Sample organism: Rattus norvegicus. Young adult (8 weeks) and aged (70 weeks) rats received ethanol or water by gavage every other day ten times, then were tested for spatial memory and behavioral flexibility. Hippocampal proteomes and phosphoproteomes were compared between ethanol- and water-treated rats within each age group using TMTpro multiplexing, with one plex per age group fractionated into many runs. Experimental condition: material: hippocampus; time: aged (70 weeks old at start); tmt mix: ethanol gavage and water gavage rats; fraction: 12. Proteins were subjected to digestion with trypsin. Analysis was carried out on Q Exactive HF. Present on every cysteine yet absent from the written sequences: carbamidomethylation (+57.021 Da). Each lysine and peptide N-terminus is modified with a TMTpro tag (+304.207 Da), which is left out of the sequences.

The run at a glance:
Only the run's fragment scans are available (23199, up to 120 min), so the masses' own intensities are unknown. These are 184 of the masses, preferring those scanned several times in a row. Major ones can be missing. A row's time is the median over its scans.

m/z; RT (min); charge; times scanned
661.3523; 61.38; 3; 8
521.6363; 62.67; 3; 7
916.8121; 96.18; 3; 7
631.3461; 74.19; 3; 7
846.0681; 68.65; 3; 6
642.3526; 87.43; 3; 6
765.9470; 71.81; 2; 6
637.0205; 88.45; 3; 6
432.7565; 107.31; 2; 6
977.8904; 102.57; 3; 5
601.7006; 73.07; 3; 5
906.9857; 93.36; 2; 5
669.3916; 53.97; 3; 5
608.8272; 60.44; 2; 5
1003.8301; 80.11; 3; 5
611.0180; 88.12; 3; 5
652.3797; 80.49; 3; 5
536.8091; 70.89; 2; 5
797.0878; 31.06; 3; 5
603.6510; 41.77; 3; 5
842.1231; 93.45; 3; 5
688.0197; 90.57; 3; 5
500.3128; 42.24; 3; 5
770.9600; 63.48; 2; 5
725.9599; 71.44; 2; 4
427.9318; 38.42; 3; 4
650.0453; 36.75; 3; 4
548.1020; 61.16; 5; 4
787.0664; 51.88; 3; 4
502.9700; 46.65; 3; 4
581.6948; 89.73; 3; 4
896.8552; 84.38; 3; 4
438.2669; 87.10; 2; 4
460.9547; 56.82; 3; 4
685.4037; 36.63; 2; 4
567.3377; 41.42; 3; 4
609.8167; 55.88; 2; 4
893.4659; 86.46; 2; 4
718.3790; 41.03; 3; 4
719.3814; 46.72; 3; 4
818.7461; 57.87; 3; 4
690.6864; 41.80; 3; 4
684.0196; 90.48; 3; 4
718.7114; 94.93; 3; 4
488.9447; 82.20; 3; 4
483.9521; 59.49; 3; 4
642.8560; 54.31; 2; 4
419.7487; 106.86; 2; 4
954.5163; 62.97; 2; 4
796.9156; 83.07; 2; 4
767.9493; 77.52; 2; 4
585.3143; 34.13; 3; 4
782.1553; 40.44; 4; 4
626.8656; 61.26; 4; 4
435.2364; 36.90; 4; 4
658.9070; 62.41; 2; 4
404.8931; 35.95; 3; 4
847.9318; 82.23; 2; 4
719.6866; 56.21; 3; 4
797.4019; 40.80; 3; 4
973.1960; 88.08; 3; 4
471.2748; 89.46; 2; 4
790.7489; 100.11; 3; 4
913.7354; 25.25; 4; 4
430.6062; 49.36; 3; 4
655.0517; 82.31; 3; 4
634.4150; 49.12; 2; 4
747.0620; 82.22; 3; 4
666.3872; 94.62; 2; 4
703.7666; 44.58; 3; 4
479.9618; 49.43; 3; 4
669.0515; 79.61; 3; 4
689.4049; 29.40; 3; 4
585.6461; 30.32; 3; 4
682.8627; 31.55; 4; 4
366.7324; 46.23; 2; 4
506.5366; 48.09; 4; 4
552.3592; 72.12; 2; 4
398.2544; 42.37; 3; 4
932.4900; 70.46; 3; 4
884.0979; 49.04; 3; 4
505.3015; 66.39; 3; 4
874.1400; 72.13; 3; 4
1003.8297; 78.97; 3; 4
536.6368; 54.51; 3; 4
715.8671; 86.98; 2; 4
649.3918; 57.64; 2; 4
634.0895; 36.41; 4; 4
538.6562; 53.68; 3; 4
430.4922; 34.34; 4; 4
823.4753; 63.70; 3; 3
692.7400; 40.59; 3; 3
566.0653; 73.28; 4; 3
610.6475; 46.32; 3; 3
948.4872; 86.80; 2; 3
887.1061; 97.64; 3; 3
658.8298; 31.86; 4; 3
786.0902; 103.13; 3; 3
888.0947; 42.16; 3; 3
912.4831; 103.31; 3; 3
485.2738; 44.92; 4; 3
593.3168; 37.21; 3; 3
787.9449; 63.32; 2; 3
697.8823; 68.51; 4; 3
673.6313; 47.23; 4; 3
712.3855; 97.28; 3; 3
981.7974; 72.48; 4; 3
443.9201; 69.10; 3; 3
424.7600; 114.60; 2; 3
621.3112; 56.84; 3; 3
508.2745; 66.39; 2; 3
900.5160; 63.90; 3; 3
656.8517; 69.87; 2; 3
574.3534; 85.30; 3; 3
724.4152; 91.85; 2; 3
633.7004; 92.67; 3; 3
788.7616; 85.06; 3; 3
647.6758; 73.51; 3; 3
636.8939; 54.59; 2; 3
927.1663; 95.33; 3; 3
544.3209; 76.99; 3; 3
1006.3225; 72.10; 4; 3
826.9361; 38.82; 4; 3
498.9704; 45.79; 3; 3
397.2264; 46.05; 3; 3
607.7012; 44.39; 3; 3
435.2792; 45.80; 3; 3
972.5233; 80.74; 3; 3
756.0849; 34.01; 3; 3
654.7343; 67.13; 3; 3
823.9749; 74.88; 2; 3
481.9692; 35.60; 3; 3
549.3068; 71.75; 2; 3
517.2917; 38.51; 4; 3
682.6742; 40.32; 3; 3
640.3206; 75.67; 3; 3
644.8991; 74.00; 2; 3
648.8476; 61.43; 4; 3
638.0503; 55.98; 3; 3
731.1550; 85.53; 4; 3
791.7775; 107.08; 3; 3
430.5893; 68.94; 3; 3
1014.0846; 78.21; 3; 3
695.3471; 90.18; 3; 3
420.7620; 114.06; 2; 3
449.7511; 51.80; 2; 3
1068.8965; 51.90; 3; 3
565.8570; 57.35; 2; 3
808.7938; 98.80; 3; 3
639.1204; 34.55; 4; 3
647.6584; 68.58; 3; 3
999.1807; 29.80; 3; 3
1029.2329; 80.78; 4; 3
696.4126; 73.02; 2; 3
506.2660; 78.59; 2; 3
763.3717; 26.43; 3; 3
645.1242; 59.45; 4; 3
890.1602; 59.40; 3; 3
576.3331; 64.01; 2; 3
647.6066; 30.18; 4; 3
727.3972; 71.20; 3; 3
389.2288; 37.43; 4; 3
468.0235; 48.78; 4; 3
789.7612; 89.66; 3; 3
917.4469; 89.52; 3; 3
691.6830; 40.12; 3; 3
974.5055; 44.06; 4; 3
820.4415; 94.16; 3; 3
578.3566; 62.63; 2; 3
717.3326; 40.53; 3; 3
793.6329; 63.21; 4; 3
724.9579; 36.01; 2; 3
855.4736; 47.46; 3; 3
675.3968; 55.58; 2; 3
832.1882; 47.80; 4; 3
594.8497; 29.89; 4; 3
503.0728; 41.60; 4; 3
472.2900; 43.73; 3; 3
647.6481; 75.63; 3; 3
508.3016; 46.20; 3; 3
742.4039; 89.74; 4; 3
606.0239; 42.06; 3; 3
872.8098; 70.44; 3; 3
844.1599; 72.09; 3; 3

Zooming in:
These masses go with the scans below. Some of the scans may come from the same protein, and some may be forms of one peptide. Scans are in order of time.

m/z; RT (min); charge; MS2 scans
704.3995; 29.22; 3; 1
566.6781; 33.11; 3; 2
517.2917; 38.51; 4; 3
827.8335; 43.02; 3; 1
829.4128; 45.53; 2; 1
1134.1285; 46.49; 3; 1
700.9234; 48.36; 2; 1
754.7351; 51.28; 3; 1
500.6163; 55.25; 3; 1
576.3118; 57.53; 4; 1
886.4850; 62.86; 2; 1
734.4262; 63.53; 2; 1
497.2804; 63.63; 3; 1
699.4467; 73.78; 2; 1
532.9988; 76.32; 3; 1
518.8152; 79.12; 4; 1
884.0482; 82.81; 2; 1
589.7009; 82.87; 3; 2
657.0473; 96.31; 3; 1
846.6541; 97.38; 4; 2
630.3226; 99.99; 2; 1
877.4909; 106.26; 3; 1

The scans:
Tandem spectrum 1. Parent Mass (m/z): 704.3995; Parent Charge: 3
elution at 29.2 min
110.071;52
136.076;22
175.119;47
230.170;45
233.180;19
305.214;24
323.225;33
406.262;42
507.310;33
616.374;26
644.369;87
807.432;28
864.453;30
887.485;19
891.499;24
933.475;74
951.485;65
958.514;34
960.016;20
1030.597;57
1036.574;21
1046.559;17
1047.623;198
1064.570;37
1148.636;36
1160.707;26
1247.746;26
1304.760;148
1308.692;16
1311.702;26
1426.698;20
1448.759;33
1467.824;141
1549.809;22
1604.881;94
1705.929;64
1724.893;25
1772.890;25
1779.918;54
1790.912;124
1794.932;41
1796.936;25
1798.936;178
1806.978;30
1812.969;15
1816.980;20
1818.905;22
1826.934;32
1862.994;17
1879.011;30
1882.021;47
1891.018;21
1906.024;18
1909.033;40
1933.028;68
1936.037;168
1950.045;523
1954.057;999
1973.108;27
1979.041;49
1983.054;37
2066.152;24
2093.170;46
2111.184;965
Assigned peaks: {"110.071": "imm. H", "136.076": "imm. Y", "175.119": "y1", "305.214": "tag ion", "406.262": "b1", "507.310": "b2", "616.374": "a3", "644.369": "b3", "807.432": "b4", "864.453": "b5", "933.475": "b6-18", "951.485": "b6", "1030.597": "y6-17", "1036.574": "a7", "1046.559": "b7-18", "1047.623": "y6", "1064.570": "b7", "1160.707": "y7", "1247.746": "y8", "1304.760": "y9", "1467.824": "y10", "1604.881": "y11", "1705.929": "y12", "2111.184": "precursor"}
Proposed peptide: TTHYGSLPQKSQR
Certainty: 99%

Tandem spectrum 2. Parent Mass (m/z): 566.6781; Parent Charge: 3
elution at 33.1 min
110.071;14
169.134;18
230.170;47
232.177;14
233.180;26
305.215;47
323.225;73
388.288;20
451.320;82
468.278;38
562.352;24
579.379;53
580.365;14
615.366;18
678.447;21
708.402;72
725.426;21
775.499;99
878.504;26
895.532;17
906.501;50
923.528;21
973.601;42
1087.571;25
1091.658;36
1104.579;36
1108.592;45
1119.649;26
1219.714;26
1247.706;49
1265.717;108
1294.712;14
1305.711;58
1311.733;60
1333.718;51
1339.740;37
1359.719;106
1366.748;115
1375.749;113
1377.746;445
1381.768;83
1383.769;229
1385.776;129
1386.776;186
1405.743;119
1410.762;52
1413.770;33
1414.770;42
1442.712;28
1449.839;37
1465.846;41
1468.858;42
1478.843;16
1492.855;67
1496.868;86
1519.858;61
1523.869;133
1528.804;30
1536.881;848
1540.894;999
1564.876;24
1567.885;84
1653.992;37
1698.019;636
Assigned peaks: {"305.215": "tag ion", "451.320": "y1", "468.278": "b1", "562.352": "y2-17", "579.379": "y2", "678.447": "y3", "708.402": "b3-17", "725.426": "b3", "775.499": "y4", "895.532": "a5", "906.501": "b5-17", "923.528": "b5", "973.601": "y6", "1091.658": "a7", "1119.649": "b7", "1219.714": "a8", "1247.706": "b8", "1698.019": "precursor"}
Proposed peptide: YTRPTPVQK
Certainty: 90%

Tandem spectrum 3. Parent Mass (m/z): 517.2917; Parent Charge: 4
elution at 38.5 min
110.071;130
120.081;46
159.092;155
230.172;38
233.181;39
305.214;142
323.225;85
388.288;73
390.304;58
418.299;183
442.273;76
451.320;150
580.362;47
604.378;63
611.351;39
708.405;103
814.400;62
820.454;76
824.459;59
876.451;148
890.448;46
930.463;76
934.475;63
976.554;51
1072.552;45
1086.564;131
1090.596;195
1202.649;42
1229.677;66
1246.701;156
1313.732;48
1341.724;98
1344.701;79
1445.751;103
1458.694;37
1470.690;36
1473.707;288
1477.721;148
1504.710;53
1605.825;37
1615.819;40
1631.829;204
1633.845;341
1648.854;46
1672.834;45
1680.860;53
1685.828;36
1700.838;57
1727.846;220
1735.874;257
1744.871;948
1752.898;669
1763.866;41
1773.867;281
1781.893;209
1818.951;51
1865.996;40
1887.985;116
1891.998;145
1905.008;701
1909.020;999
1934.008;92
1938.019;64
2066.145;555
Assigned peaks: {"159.092": "imm. W", "305.214": "tag ion", "390.304": "a1", "418.299": "b1", "451.320": "y1", "604.378": "b2", "611.351": "y2", "708.405": "y3", "820.454": "b4", "976.554": "b5", "1090.596": "y6", "1202.649": "b7", "1229.677": "y7-17", "1246.701": "y7", "1341.724": "b8-17", "1344.701": "y8-17", "1445.751": "y9-17", "1631.829": "y10-17", "1648.854": "y10", "2066.145": "precursor"}
Proposed peptide: IWTDRPERPCK
Certainty: 99%

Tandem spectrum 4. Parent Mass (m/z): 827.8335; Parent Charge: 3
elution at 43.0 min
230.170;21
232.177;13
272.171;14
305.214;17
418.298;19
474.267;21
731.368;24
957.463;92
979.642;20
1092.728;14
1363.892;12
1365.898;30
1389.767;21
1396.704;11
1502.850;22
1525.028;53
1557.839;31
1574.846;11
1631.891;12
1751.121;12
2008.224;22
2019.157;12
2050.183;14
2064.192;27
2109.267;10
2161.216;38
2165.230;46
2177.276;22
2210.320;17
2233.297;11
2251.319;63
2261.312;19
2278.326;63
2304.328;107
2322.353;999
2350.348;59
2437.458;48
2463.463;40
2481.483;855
Assigned peaks: {"272.171": "y2", "305.214": "tag ion", "418.298": "b1", "474.267": "y4", "731.368": "y6", "957.463": "y8", "979.642": "b3", "1092.728": "b4", "1389.767": "y9", "1502.850": "y10", "1525.028": "b5", "1631.891": "y11", "1751.121": "b7", "2008.224": "b9", "2064.192": "y12", "2109.267": "b10", "2210.320": "b11", "2481.483": "precursor"}
Proposed peptide: IKELKPEQETTPR
Certainty: 90%

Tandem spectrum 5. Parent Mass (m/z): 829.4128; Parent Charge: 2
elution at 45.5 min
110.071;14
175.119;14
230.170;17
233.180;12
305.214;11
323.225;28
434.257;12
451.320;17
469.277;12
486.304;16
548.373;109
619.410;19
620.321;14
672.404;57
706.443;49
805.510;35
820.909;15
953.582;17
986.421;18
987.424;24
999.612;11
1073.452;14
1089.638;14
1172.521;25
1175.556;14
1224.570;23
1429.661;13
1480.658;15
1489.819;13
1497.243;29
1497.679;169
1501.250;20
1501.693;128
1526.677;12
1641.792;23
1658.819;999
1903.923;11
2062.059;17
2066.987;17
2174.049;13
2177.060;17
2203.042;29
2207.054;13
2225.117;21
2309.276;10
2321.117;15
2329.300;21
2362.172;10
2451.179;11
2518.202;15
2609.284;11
Assigned peaks: {"175.119": "y1", "305.214": "tag ion", "434.257": "b1", "469.277": "y4-17", "486.304": "y4", "672.404": "y6", "986.421": "b5", "1073.452": "b6", "1172.521": "b7", "1224.570": "y10"}
Proposed peptide: ENCYDSVPITR
Certainty: 90%

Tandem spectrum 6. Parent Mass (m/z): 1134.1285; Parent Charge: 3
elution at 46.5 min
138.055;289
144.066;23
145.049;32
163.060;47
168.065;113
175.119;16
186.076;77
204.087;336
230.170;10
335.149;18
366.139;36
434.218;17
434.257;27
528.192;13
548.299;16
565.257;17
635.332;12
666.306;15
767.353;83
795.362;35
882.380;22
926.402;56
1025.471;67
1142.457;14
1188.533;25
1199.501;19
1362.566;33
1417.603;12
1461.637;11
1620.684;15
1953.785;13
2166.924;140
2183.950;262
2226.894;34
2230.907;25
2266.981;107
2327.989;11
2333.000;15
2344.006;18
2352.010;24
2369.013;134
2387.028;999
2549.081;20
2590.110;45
Assigned peaks: {"138.055": "oxonium HexNAc fragment", "144.066": "oxonium HexNAc fragment", "168.065": "oxonium HexNAc-2H2O", "175.119": "y1", "186.076": "oxonium HexNAc-H2O", "204.087": "oxonium HexNAc", "335.149": "y2", "366.139": "oxonium HexHexNAc", "434.218": "y3", "434.257": "b1", "528.192": "oxonium Hex2HexNAc", "548.299": "b2", "565.257": "y4", "635.332": "b3", "666.306": "y5", "767.353": "y6", "795.362": "b4", "882.380": "y7", "926.402": "b5", "1025.471": "b6", "1142.457": "y9-17", "1188.533": "b7", "1417.603": "b9", "2183.950": "Y0", "2387.028": "Y1", "2590.110": "Y2"}
Proposed peptide: ENSCMVYNDTTMVCR, carrying an N-glycan of composition HexNAc2Hex5 (+1216.423 Da) at an undetermined site
Certainty: 90%

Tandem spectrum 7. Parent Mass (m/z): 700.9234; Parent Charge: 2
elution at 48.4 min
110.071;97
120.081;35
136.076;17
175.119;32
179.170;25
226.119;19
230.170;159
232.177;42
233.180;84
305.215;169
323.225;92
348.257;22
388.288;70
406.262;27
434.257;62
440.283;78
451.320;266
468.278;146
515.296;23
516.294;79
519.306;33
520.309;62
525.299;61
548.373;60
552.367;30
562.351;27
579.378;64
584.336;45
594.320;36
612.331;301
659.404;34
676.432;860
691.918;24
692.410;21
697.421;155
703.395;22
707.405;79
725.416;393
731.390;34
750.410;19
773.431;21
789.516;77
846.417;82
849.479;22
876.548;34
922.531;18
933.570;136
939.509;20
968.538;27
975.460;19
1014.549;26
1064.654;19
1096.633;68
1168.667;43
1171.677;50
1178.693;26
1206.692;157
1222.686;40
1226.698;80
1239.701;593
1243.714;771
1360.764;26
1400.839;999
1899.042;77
Assigned peaks: {"136.076": "imm. Y", "305.215": "tag ion", "440.283": "a1", "451.320": "y1", "468.278": "b1", "525.299": "b2", "562.351": "y2-17", "579.378": "y2", "584.336": "a3", "594.320": "b3-18", "612.331": "b3", "659.404": "y3-17", "676.432": "y3", "691.918": "precursor-18^2+", "692.410": "precursor-17^2+", "697.421": "a4", "707.405": "b4-18", "725.416": "b4", "789.516": "y4", "876.548": "y5", "933.570": "y6", "1400.839": "precursor"}
Proposed peptide: YGSLPQK
Certainty: 99%

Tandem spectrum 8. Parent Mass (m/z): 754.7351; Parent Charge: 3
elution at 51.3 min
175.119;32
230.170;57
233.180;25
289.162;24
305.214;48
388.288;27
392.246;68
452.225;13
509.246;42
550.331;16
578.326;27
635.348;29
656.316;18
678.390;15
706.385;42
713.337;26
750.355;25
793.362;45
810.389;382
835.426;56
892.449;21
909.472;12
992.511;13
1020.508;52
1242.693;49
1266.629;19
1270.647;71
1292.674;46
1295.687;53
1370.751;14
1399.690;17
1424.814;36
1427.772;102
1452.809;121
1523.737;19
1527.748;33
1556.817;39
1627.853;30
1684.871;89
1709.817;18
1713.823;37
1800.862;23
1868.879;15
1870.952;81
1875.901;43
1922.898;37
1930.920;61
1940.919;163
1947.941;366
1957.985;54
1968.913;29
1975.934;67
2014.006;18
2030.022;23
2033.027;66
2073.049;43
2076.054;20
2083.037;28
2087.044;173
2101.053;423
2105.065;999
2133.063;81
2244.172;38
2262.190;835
Assigned peaks: {"175.119": "y1", "289.162": "y3", "305.214": "tag ion", "392.246": "b1", "452.225": "y4", "509.246": "y5", "550.331": "a2", "578.326": "b2", "635.348": "b3", "656.316": "y6", "678.390": "a4", "706.385": "b4", "713.337": "y7", "793.362": "y8-17", "810.389": "y8", "835.426": "b5", "892.449": "b6", "992.511": "a7", "1020.508": "b7", "1242.693": "y9", "1370.751": "y10", "1424.814": "a8", "1427.772": "y11", "1452.809": "b8", "1556.817": "y12", "1627.853": "y13", "1684.871": "y14", "1870.952": "y15", "2262.190": "precursor"}
Proposed peptide: SWGAEGQKPGFGYGGR
Certainty: 99%

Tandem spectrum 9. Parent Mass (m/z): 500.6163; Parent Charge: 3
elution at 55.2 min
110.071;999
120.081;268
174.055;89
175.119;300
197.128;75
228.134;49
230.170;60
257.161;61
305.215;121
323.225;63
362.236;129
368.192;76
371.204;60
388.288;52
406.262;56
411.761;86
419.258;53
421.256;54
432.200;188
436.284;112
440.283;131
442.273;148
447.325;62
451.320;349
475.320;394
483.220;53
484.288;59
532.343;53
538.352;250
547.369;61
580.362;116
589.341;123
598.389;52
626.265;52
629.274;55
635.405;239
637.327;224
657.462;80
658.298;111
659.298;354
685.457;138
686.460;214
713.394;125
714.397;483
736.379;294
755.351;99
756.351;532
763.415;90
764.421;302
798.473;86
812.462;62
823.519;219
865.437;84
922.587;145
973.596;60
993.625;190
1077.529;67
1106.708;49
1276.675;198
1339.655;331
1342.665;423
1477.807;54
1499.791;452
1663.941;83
Assigned peaks: {"305.215": "tag ion", "419.258": "b1", "451.320": "y1", "538.352": "y2", "635.405": "y3", "637.327": "b2", "865.437": "b4"}
Proposed peptide: NW(diox)LDPSK
Certainty: 40%

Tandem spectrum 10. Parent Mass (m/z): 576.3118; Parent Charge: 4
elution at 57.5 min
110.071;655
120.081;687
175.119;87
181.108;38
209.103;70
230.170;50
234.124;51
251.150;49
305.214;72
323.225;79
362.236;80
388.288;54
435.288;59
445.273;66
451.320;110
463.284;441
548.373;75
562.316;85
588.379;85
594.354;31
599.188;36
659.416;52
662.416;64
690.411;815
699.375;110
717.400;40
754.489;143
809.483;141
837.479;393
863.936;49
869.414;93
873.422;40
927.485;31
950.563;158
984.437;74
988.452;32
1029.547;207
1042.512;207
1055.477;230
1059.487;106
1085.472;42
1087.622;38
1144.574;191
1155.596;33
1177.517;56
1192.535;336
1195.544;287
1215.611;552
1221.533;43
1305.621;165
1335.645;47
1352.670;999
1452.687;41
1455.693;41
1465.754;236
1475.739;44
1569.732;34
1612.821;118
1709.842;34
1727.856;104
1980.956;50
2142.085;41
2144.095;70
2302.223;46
Assigned peaks: {"110.071": "imm. H", "120.081": "imm. F", "175.119": "y1", "181.108": "int. HA-28", "209.103": "int. HA", "251.150": "int. LH", "305.214": "tag ion", "362.236": "b1", "435.288": "a2", "445.273": "b2-18", "463.284": "b2", "548.373": "a3", "662.416": "a4", "690.411": "b4", "754.489": "y3", "809.483": "a5", "837.479": "b5", "863.936": "y11^2+", "950.563": "b6", "1029.547": "y5", "1087.622": "b7", "1144.574": "y6", "1215.611": "y7", "1335.645": "y8-17", "1352.670": "y8", "1465.754": "y9", "1612.821": "y10", "1709.842": "y11-17", "2302.223": "precursor"}
Proposed peptide: GTINFLHADCDKFR
Certainty: 99%

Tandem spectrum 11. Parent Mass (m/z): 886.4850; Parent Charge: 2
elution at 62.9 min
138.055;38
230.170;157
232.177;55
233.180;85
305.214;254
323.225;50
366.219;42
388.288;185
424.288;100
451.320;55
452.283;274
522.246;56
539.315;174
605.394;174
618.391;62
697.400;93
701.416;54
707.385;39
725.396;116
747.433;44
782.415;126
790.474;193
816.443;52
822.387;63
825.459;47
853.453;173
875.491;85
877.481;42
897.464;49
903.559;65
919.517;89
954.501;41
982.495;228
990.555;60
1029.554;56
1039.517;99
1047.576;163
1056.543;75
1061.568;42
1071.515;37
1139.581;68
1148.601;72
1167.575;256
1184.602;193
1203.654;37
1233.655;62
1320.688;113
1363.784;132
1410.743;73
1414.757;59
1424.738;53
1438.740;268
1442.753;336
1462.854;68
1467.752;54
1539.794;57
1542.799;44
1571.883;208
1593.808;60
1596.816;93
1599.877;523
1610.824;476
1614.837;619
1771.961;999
Assigned peaks: {"305.214": "tag ion", "424.288": "a1", "452.283": "b1", "539.315": "b2", "605.394": "y3", "618.391": "int. GQK", "697.400": "a3", "707.385": "b3-18", "725.396": "b3", "747.433": "int. EGQK", "782.415": "b4", "790.474": "y5", "825.459": "a5", "853.453": "b5", "877.481": "precursor-18^2+", "919.517": "y6", "954.501": "a6", "982.495": "b6", "990.555": "y7", "1039.517": "b7", "1047.576": "y8", "1139.581": "a8", "1167.575": "b8", "1233.655": "y9", "1320.688": "y10", "1571.883": "a9", "1599.877": "b9", "1771.961": "precursor"}
Proposed peptide: FSWGAEGQKPG
Certainty: 99%

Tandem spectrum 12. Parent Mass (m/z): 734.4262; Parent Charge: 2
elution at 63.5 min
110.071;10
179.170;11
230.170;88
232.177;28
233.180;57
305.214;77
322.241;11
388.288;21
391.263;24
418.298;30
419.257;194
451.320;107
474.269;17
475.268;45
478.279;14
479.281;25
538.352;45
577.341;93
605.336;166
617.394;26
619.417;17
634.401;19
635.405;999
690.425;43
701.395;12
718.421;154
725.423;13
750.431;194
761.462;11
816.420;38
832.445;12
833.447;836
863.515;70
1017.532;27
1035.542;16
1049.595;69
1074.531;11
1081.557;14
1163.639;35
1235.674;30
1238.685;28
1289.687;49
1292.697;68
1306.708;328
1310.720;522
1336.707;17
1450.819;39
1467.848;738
Assigned peaks: {"305.214": "tag ion", "391.263": "a1", "419.257": "b1", "451.320": "y1", "538.352": "y2", "577.341": "a2", "605.336": "b2", "617.394": "y3-18", "635.405": "y3", "690.425": "a3", "701.395": "b3-17", "718.421": "b3", "725.423": "precursor-18^2+", "750.431": "y4", "816.420": "b4-17", "833.447": "b4", "863.515": "y5", "1017.532": "b6", "1049.595": "y6", "1467.848": "precursor"}
Proposed peptide: NWLDPSK
Certainty: 99%

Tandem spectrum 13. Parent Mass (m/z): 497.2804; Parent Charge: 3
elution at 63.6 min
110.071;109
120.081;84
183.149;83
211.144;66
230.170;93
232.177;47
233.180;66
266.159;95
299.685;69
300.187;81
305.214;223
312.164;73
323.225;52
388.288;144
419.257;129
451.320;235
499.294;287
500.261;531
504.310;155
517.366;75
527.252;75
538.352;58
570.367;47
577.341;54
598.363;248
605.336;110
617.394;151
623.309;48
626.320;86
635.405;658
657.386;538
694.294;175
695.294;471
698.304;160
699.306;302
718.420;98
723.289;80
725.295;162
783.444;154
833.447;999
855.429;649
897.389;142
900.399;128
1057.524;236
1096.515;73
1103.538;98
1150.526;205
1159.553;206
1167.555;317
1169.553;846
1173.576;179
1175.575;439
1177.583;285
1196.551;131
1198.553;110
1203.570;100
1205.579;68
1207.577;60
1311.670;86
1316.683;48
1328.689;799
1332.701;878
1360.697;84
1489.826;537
Compared with scan 12, the neutral mass is about 21.98 Da heavier. Shared peaks include that scan's b1, b2, b3, y1, y2 and y3. Moved by the same mass: that scan's b4 to 855.429.
Assigned peaks: {"305.214": "tag ion", "419.257": "b1", "451.320": "y1", "538.352": "y2", "577.341": "a2", "605.336": "b2", "617.394": "y3-18", "635.405": "y3", "718.420": "b3", "855.429": "b4", "1489.826": "precursor"}
Proposed peptide: NWLDPSK with a sodium ion in place of a proton (+21.982 Da); the site is not settled
Certainty: 90%

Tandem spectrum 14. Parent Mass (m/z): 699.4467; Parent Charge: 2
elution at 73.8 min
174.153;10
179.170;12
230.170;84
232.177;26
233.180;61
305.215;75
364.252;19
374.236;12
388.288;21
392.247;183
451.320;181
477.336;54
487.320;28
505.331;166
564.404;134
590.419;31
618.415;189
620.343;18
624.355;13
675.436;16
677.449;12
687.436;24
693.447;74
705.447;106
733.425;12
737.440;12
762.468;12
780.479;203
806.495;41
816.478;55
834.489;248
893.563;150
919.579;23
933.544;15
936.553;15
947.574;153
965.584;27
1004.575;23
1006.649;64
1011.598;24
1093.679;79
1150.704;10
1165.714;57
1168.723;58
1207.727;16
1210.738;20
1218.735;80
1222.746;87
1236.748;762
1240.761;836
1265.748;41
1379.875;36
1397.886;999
Assigned peaks: {"305.215": "tag ion", "364.252": "a1", "392.247": "b1", "451.320": "y1", "477.336": "a2", "487.320": "b2-18", "505.331": "b2", "564.404": "y2", "590.419": "a3", "618.415": "b3", "675.436": "y3-18", "677.449": "a4", "687.436": "b4-18", "693.447": "y3", "705.447": "b4", "762.468": "y4-18", "780.479": "y4", "806.495": "a5", "816.478": "b5-18", "834.489": "b5", "893.563": "y5", "919.579": "a6", "947.574": "b6", "1006.649": "y6", "1397.886": "precursor"}
Proposed peptide: SILSELK
Certainty: 60%
Lower-ranked matches: SLLSELK (35%)

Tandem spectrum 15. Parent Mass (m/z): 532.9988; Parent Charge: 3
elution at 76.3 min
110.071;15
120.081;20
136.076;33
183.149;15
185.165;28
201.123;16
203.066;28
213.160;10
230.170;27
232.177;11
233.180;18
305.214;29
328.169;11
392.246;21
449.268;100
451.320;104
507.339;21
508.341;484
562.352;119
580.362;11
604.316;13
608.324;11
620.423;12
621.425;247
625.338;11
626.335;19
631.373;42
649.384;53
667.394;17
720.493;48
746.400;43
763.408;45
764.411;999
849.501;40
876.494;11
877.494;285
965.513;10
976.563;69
Assigned peaks: {"185.165": "int. IV-28", "201.123": "int. LS", "203.066": "int. SD", "213.160": "int. IV", "305.214": "tag ion", "392.246": "b1", "449.268": "b2", "451.320": "y1", "508.341": "y2", "562.352": "b3", "621.425": "y3", "631.373": "b4-18", "649.384": "b4", "720.493": "y4", "746.400": "b5-18", "764.411": "b5", "849.501": "a6", "877.494": "b6", "976.563": "b7"}
Proposed peptide: SGLSDIVLGK
Certainty: 99%

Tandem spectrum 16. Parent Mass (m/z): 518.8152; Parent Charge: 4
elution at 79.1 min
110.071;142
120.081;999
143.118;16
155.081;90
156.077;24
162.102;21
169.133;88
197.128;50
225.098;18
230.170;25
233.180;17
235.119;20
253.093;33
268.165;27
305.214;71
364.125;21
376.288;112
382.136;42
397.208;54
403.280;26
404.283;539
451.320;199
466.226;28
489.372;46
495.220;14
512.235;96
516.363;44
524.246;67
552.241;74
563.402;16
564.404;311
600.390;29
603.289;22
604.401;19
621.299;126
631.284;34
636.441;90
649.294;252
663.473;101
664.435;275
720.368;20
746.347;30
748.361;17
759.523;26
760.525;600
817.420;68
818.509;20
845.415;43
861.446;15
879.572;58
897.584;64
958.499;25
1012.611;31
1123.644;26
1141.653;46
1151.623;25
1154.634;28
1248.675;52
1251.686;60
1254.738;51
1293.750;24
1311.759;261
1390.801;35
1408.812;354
Assigned peaks: {"110.071": "imm. H", "120.081": "imm. F", "155.081": "int. PG", "169.133": "int. PV-28", "197.128": "int. PV", "225.098": "int. DH-28", "235.119": "int. HP", "253.093": "int. DH", "268.165": "int. PGI", "305.214": "tag ion", "364.125": "int. EDH-18", "376.288": "a1", "382.136": "int. EDH", "397.208": "int. PGIE", "404.283": "b1", "451.320": "y1", "489.372": "a2", "495.220": "int. IEDH", "512.235": "int. PGIED", "564.404": "y2", "636.441": "a3", "649.294": "int. PGIEDH", "663.473": "y3", "664.435": "b3", "760.525": "y4", "818.509": "b5", "897.584": "y5", "1012.611": "y6", "1123.644": "y7-18", "1141.653": "y7", "1254.738": "y8", "1293.750": "y9-18", "1311.759": "y9", "1390.801": "y10-18", "1408.812": "y10"}
Proposed peptide: VLFPGIEDHPVLK
Certainty: 99%

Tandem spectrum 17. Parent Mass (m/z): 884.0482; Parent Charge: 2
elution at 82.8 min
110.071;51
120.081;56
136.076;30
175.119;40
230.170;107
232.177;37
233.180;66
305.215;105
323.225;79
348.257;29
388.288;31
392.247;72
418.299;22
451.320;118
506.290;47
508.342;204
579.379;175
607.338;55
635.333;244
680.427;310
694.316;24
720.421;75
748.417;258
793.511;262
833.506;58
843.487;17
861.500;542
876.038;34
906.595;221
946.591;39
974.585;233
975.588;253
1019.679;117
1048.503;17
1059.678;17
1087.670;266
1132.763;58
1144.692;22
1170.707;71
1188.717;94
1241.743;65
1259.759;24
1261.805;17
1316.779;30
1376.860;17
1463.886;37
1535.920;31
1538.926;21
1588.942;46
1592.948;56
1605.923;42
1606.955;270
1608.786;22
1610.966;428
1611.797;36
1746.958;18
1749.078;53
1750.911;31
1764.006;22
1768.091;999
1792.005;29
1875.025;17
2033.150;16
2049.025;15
Assigned peaks: {"305.215": "tag ion", "392.247": "b1", "451.320": "y1", "506.290": "b2", "508.342": "y2", "579.379": "y3", "607.338": "a3", "635.333": "b3", "680.427": "y4", "720.421": "a4", "748.417": "b4", "793.511": "y5", "833.506": "a5", "843.487": "b5-18", "861.500": "b5", "906.595": "y6", "946.591": "a6", "974.585": "b6", "975.588": "b6 isotope", "1019.679": "y7", "1059.678": "a7", "1087.670": "b7", "1132.763": "y8", "1170.707": "b8-18", "1188.717": "b8", "1241.743": "b9-18", "1259.759": "b9", "1261.805": "y9", "1316.779": "b10"}
Proposed peptide: SNELLLLTAGK
Certainty: 99%

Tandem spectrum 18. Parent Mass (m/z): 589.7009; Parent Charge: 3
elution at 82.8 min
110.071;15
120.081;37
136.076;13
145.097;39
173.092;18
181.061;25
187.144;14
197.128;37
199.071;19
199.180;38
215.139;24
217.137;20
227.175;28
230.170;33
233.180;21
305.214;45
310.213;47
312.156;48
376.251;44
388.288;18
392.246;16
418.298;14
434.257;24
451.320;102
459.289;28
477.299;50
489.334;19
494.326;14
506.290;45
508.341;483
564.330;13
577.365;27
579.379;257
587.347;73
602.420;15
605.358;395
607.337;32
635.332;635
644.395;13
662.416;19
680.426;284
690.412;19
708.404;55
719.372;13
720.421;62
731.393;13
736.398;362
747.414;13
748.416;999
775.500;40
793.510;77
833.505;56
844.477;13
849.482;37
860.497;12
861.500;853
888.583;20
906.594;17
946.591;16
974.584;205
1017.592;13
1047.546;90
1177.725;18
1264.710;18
Same neutral mass as scan 17, at another charge and at about the same time. The peaks in common include that scan's b5, b6, y1, y2, y3, y4, y5 and y6.
Assigned peaks: {"145.097": "int. TA-28", "173.092": "int. TA", "187.144": "int. LT-28", "197.128": "int. LT-18", "199.180": "int. LL-28", "215.139": "int. LT", "227.175": "int. LL", "305.214": "tag ion", "392.246": "b1", "451.320": "y1", "459.289": "y10^3+", "506.290": "b2", "508.341": "y2", "579.379": "y3", "607.337": "a3", "635.332": "b3", "662.416": "y4-18", "680.426": "y4", "720.421": "a4", "731.393": "b4-17", "748.416": "b4", "775.500": "y5-18", "793.510": "y5", "833.505": "a5", "844.477": "b5-17", "861.500": "b5", "888.583": "y6-18", "906.594": "y6", "946.591": "a6", "974.584": "b6"}
Proposed peptide: SNELLLLTAGK
Certainty: 99%

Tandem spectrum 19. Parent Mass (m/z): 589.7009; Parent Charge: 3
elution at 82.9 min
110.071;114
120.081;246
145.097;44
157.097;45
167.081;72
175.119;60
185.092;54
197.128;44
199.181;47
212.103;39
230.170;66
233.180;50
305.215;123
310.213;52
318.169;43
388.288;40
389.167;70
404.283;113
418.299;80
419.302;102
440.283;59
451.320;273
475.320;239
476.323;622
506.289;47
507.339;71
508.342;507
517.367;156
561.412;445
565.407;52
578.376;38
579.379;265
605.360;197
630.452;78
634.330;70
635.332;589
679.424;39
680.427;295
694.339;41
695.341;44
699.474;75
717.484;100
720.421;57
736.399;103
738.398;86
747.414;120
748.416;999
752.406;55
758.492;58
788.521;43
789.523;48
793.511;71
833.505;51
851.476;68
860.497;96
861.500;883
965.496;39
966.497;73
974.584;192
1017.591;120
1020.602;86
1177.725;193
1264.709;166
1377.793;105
The same precursor as scan 18 and at about the same time. Shared peaks include that scan's b4, b5, b6, y1, y2, y3, y4 and y5.
Assigned peaks: {"305.215": "tag ion", "451.320": "y1", "506.289": "b2", "508.342": "y2", "579.379": "y3", "635.332": "b3", "679.424": "y10-18^2+", "680.427": "y4", "720.421": "a4", "748.416": "b4", "793.511": "y5", "833.505": "a5", "861.500": "b5", "974.584": "b6"}
Proposed peptide: SNELLLLTAGK
Certainty: 99%

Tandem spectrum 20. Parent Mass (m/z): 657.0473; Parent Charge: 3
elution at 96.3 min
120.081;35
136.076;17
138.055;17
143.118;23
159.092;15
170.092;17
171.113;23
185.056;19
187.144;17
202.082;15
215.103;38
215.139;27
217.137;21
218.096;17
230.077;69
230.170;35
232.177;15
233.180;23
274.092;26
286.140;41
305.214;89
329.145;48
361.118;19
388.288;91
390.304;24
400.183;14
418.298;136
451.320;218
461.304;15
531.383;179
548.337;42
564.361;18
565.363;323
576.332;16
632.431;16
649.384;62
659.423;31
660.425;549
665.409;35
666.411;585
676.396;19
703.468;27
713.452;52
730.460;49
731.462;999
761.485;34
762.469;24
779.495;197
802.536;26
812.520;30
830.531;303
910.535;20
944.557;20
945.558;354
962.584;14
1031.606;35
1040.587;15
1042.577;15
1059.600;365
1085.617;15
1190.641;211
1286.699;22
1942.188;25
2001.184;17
Assigned peaks: {"143.118": "int. AV-28", "171.113": "int. AV", "187.144": "int. LT-28", "202.082": "int. DN-28", "215.103": "int. VD", "215.139": "int. LT", "230.077": "int. DN", "286.140": "int. AVD", "305.214": "tag ion", "329.145": "int. VDN", "361.118": "int. DNM", "390.304": "a1", "400.183": "int. AVDN", "418.298": "b1", "451.320": "y1", "531.383": "b2", "548.337": "y2-17", "565.363": "y2", "632.431": "a3", "649.384": "y3-17", "660.425": "b3", "666.411": "y3", "703.468": "a4", "713.452": "b4-18", "731.462": "b4", "761.485": "y4-18", "762.469": "y4-17", "779.495": "y4", "802.536": "a5", "812.520": "b5-18", "830.531": "b5", "910.535": "y5", "945.558": "b6", "1031.606": "a7", "1042.577": "b7-17", "1059.600": "b7", "1190.641": "b8", "1286.699": "b9-17"}
Proposed peptide: LIEAVDNMLTNK
Certainty: 99%

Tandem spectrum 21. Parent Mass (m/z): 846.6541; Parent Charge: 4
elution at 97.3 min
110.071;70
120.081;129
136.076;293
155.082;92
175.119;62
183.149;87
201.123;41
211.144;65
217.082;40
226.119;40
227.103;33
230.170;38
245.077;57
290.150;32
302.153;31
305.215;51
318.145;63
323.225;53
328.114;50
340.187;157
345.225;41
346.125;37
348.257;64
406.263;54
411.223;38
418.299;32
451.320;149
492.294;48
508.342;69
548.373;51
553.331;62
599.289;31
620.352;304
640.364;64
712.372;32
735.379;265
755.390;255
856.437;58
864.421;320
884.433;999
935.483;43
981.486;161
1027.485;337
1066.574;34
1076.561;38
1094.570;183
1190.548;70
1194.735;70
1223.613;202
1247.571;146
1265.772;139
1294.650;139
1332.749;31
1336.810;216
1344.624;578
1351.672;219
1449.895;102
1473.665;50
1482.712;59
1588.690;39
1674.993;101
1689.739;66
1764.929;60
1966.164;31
Assigned peaks: {"120.081": "imm. F", "136.076": "imm. Y", "155.082": "int. PG", "175.119": "y1", "183.149": "int. PL-28", "201.123": "int. VT", "211.144": "int. PL", "217.082": "int. TD", "227.103": "int. EP", "245.077": "int. DE", "302.153": "int. GMI", "305.215": "tag ion", "318.145": "int. PGY", "328.114": "int. TDE-18", "340.187": "int. EPL", "345.225": "y3", "346.125": "int. TDE", "406.263": "b1", "411.223": "int. PLEA", "492.294": "y4", "553.331": "b2", "599.289": "int. PLEAGM", "620.352": "y6", "640.364": "b3", "735.379": "y7", "755.390": "b4", "856.437": "a5", "864.421": "y8", "884.433": "b5", "981.486": "b6", "1027.485": "y9", "1066.574": "a7", "1076.561": "b7-18", "1094.570": "b7", "1190.548": "y10", "1223.613": "b8", "1247.571": "y11", "1294.650": "b9", "1344.624": "y12", "1351.672": "b10", "1473.665": "y13", "1482.712": "b11", "1588.690": "y14", "1689.739": "y15"}
Proposed peptide: TFSDEPLEAGMIVTDEPGYYEDGAFGIR
Certainty: 99%

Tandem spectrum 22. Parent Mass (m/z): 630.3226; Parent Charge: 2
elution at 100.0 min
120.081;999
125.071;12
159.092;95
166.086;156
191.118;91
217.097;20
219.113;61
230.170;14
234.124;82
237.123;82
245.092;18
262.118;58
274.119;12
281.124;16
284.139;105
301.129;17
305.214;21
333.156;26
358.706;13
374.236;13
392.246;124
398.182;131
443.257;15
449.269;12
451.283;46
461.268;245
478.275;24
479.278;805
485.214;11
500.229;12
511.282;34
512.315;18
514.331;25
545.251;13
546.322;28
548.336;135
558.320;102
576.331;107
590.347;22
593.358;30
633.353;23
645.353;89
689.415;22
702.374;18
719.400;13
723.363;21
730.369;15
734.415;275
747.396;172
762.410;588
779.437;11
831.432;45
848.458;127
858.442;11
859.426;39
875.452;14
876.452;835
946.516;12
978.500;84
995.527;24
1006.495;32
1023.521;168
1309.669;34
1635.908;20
Assigned peaks: {"120.081": "imm. F", "159.092": "imm. W", "166.086": "y1", "219.113": "y2-18", "234.124": "int. NF-28", "237.123": "y2", "262.118": "int. NF", "284.139": "int. PW", "301.129": "int. WN", "305.214": "tag ion", "333.156": "int. NFA", "392.246": "b1", "398.182": "int. PWN", "451.283": "a2", "461.268": "b2-18", "479.278": "b2", "485.214": "int. SPWN", "545.251": "int. PWNF", "548.336": "a3", "558.320": "b3-18", "576.331": "b3", "734.415": "a4", "762.410": "b4", "848.458": "a5", "858.442": "b5-18", "859.426": "b5-17", "876.452": "b5", "995.527": "a6", "1006.495": "b6-17", "1023.521": "b6"}
Proposed peptide: SSPWNFAF
Certainty: 99%

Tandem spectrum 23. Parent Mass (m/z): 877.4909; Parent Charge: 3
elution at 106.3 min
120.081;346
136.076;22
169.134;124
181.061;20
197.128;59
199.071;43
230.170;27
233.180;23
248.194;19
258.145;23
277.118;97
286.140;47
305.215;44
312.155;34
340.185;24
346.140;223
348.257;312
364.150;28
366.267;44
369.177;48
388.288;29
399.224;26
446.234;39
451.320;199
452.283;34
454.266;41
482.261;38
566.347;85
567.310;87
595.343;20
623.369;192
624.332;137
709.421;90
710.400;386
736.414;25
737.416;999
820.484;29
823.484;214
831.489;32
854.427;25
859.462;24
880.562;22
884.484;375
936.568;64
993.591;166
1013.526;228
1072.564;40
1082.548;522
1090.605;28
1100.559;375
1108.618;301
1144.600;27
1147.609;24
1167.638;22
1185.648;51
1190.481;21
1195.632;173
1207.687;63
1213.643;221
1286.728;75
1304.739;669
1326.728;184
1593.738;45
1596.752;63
Assigned peaks: {"120.081": "imm. F", "169.134": "int. PV-28", "197.128": "int. PV", "258.145": "int. LSG", "277.118": "int. FE", "286.140": "int. DGI", "305.215": "tag ion", "312.155": "int. PVN(deam)", "346.140": "int. FES-18", "364.150": "int. FES", "369.177": "int. PVN(deam)G", "399.224": "int. N(deam)GLL", "451.320": "y1", "452.283": "b1", "482.261": "int. PVN(deam)GL", "566.347": "y2", "567.310": "b2", "595.343": "y9-18^2+", "623.369": "y3", "624.332": "b3", "709.421": "y11^2+", "710.400": "y4", "737.416": "b4", "823.484": "y5", "884.484": "b5", "936.568": "y6", "993.591": "y7", "1013.526": "b6", "1072.564": "a7", "1082.548": "b7-18", "1090.605": "y8-18", "1100.559": "b7", "1108.618": "y8", "1185.648": "a8", "1195.632": "b8-18", "1207.687": "y9", "1213.643": "b8", "1286.728": "y10-18", "1304.739": "y10", "1326.728": "b9"}
Proposed peptide: FDGIFESLLPVN(deam)GLLSGDK
Certainty: 99%

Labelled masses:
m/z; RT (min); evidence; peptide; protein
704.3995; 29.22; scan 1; TTHYGSLPQKSQR; Mbp
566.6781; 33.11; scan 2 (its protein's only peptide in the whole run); YTRPTPVQK; Ddx3y (rests on one peptide)
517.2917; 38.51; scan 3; IWTDRPERPCK; Xpnpep1
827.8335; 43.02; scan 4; IKELKPEQETTPR; Epb41l1
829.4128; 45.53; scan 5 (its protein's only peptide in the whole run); ENCYDSVPITR; Coro2a (rests on one peptide)
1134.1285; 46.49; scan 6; ENSCMVYNDTTMVCR with an N-glycan of composition HexNAc2Hex5 (+1216.423 Da); the site is not settled; Plxna1
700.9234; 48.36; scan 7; YGSLPQK; Mbp
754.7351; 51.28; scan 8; SWGAEGQKPGFGYGGR; Mbp
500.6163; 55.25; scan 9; NW(diox)LDPSK (only a guess); Epb41l1, if the peptide is right
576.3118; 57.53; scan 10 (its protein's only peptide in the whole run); GTINFLHADCDKFR; Erp44 (rests on one peptide)
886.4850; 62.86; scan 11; FSWGAEGQKPG; Mbp
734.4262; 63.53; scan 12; NWLDPSK; Epb41l1
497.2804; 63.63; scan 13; NWLDPSK, carrying a sodium ion in place of a proton (+21.982 Da) at an undetermined site; Epb41l1
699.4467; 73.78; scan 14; SILSELK (I or L uncertain); Xpnpep1 (or a close relative)
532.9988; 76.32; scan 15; SGLSDIVLGK; Eps15l1
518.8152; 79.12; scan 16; VLFPGIEDHPVLK; Plxna1
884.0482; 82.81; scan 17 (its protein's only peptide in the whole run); SNELLLLTAGK; C9h2orf69 (rests on one peptide)
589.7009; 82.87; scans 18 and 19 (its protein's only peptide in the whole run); SNELLLLTAGK; C9h2orf69 (rests on one peptide)
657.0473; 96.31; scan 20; LIEAVDNMLTNK; Ehd4
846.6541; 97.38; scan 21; TFSDEPLEAGMIVTDEPGYYEDGAFGIR; Xpnpep1
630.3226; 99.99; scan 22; SSPWNFAF; Epb41l1
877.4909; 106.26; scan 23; FDGIFESLLPVN(deam)GLLSGDK; Eps15l1

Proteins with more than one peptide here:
- Scans 1, 7, 8 and 11: 4 peptides of Myelin basic protein (Mbp, P02688). These scans cover residues 91-103 and 138-154 of its 195 residues.
- Scans 3, 14 and 21: 3 peptides of Xaa-Pro aminopeptidase 1 (Xpnpep1, O54975). These scans cover residues 154-164, 270-276 and 508-535 of its 623 residues. 1 of the peptides could also come from a close relative.
- Scans 4, 12, 13 and 22: 3 peptides of Band 4.1-like protein 1 (Epb41l1, Q9WTP0). These scans cover residues 150-156, 164-171 and 479-491 of its 879 residues. Scan 9 may belong here too.
- Scans 6 and 16: 2 peptides of Plexin-A1 (Plxna1, A0A8I6AGW9). These scans cover residues 1190-1204 and 1430-1442 of its 1995 residues.
- Scans 15 and 23: 2 peptides of Epidermal growth factor receptor substrate 15-like 1 (Eps15l1, A0A8I6A726). These scans cover residues 46-55 and 131-149 of its 925 residues.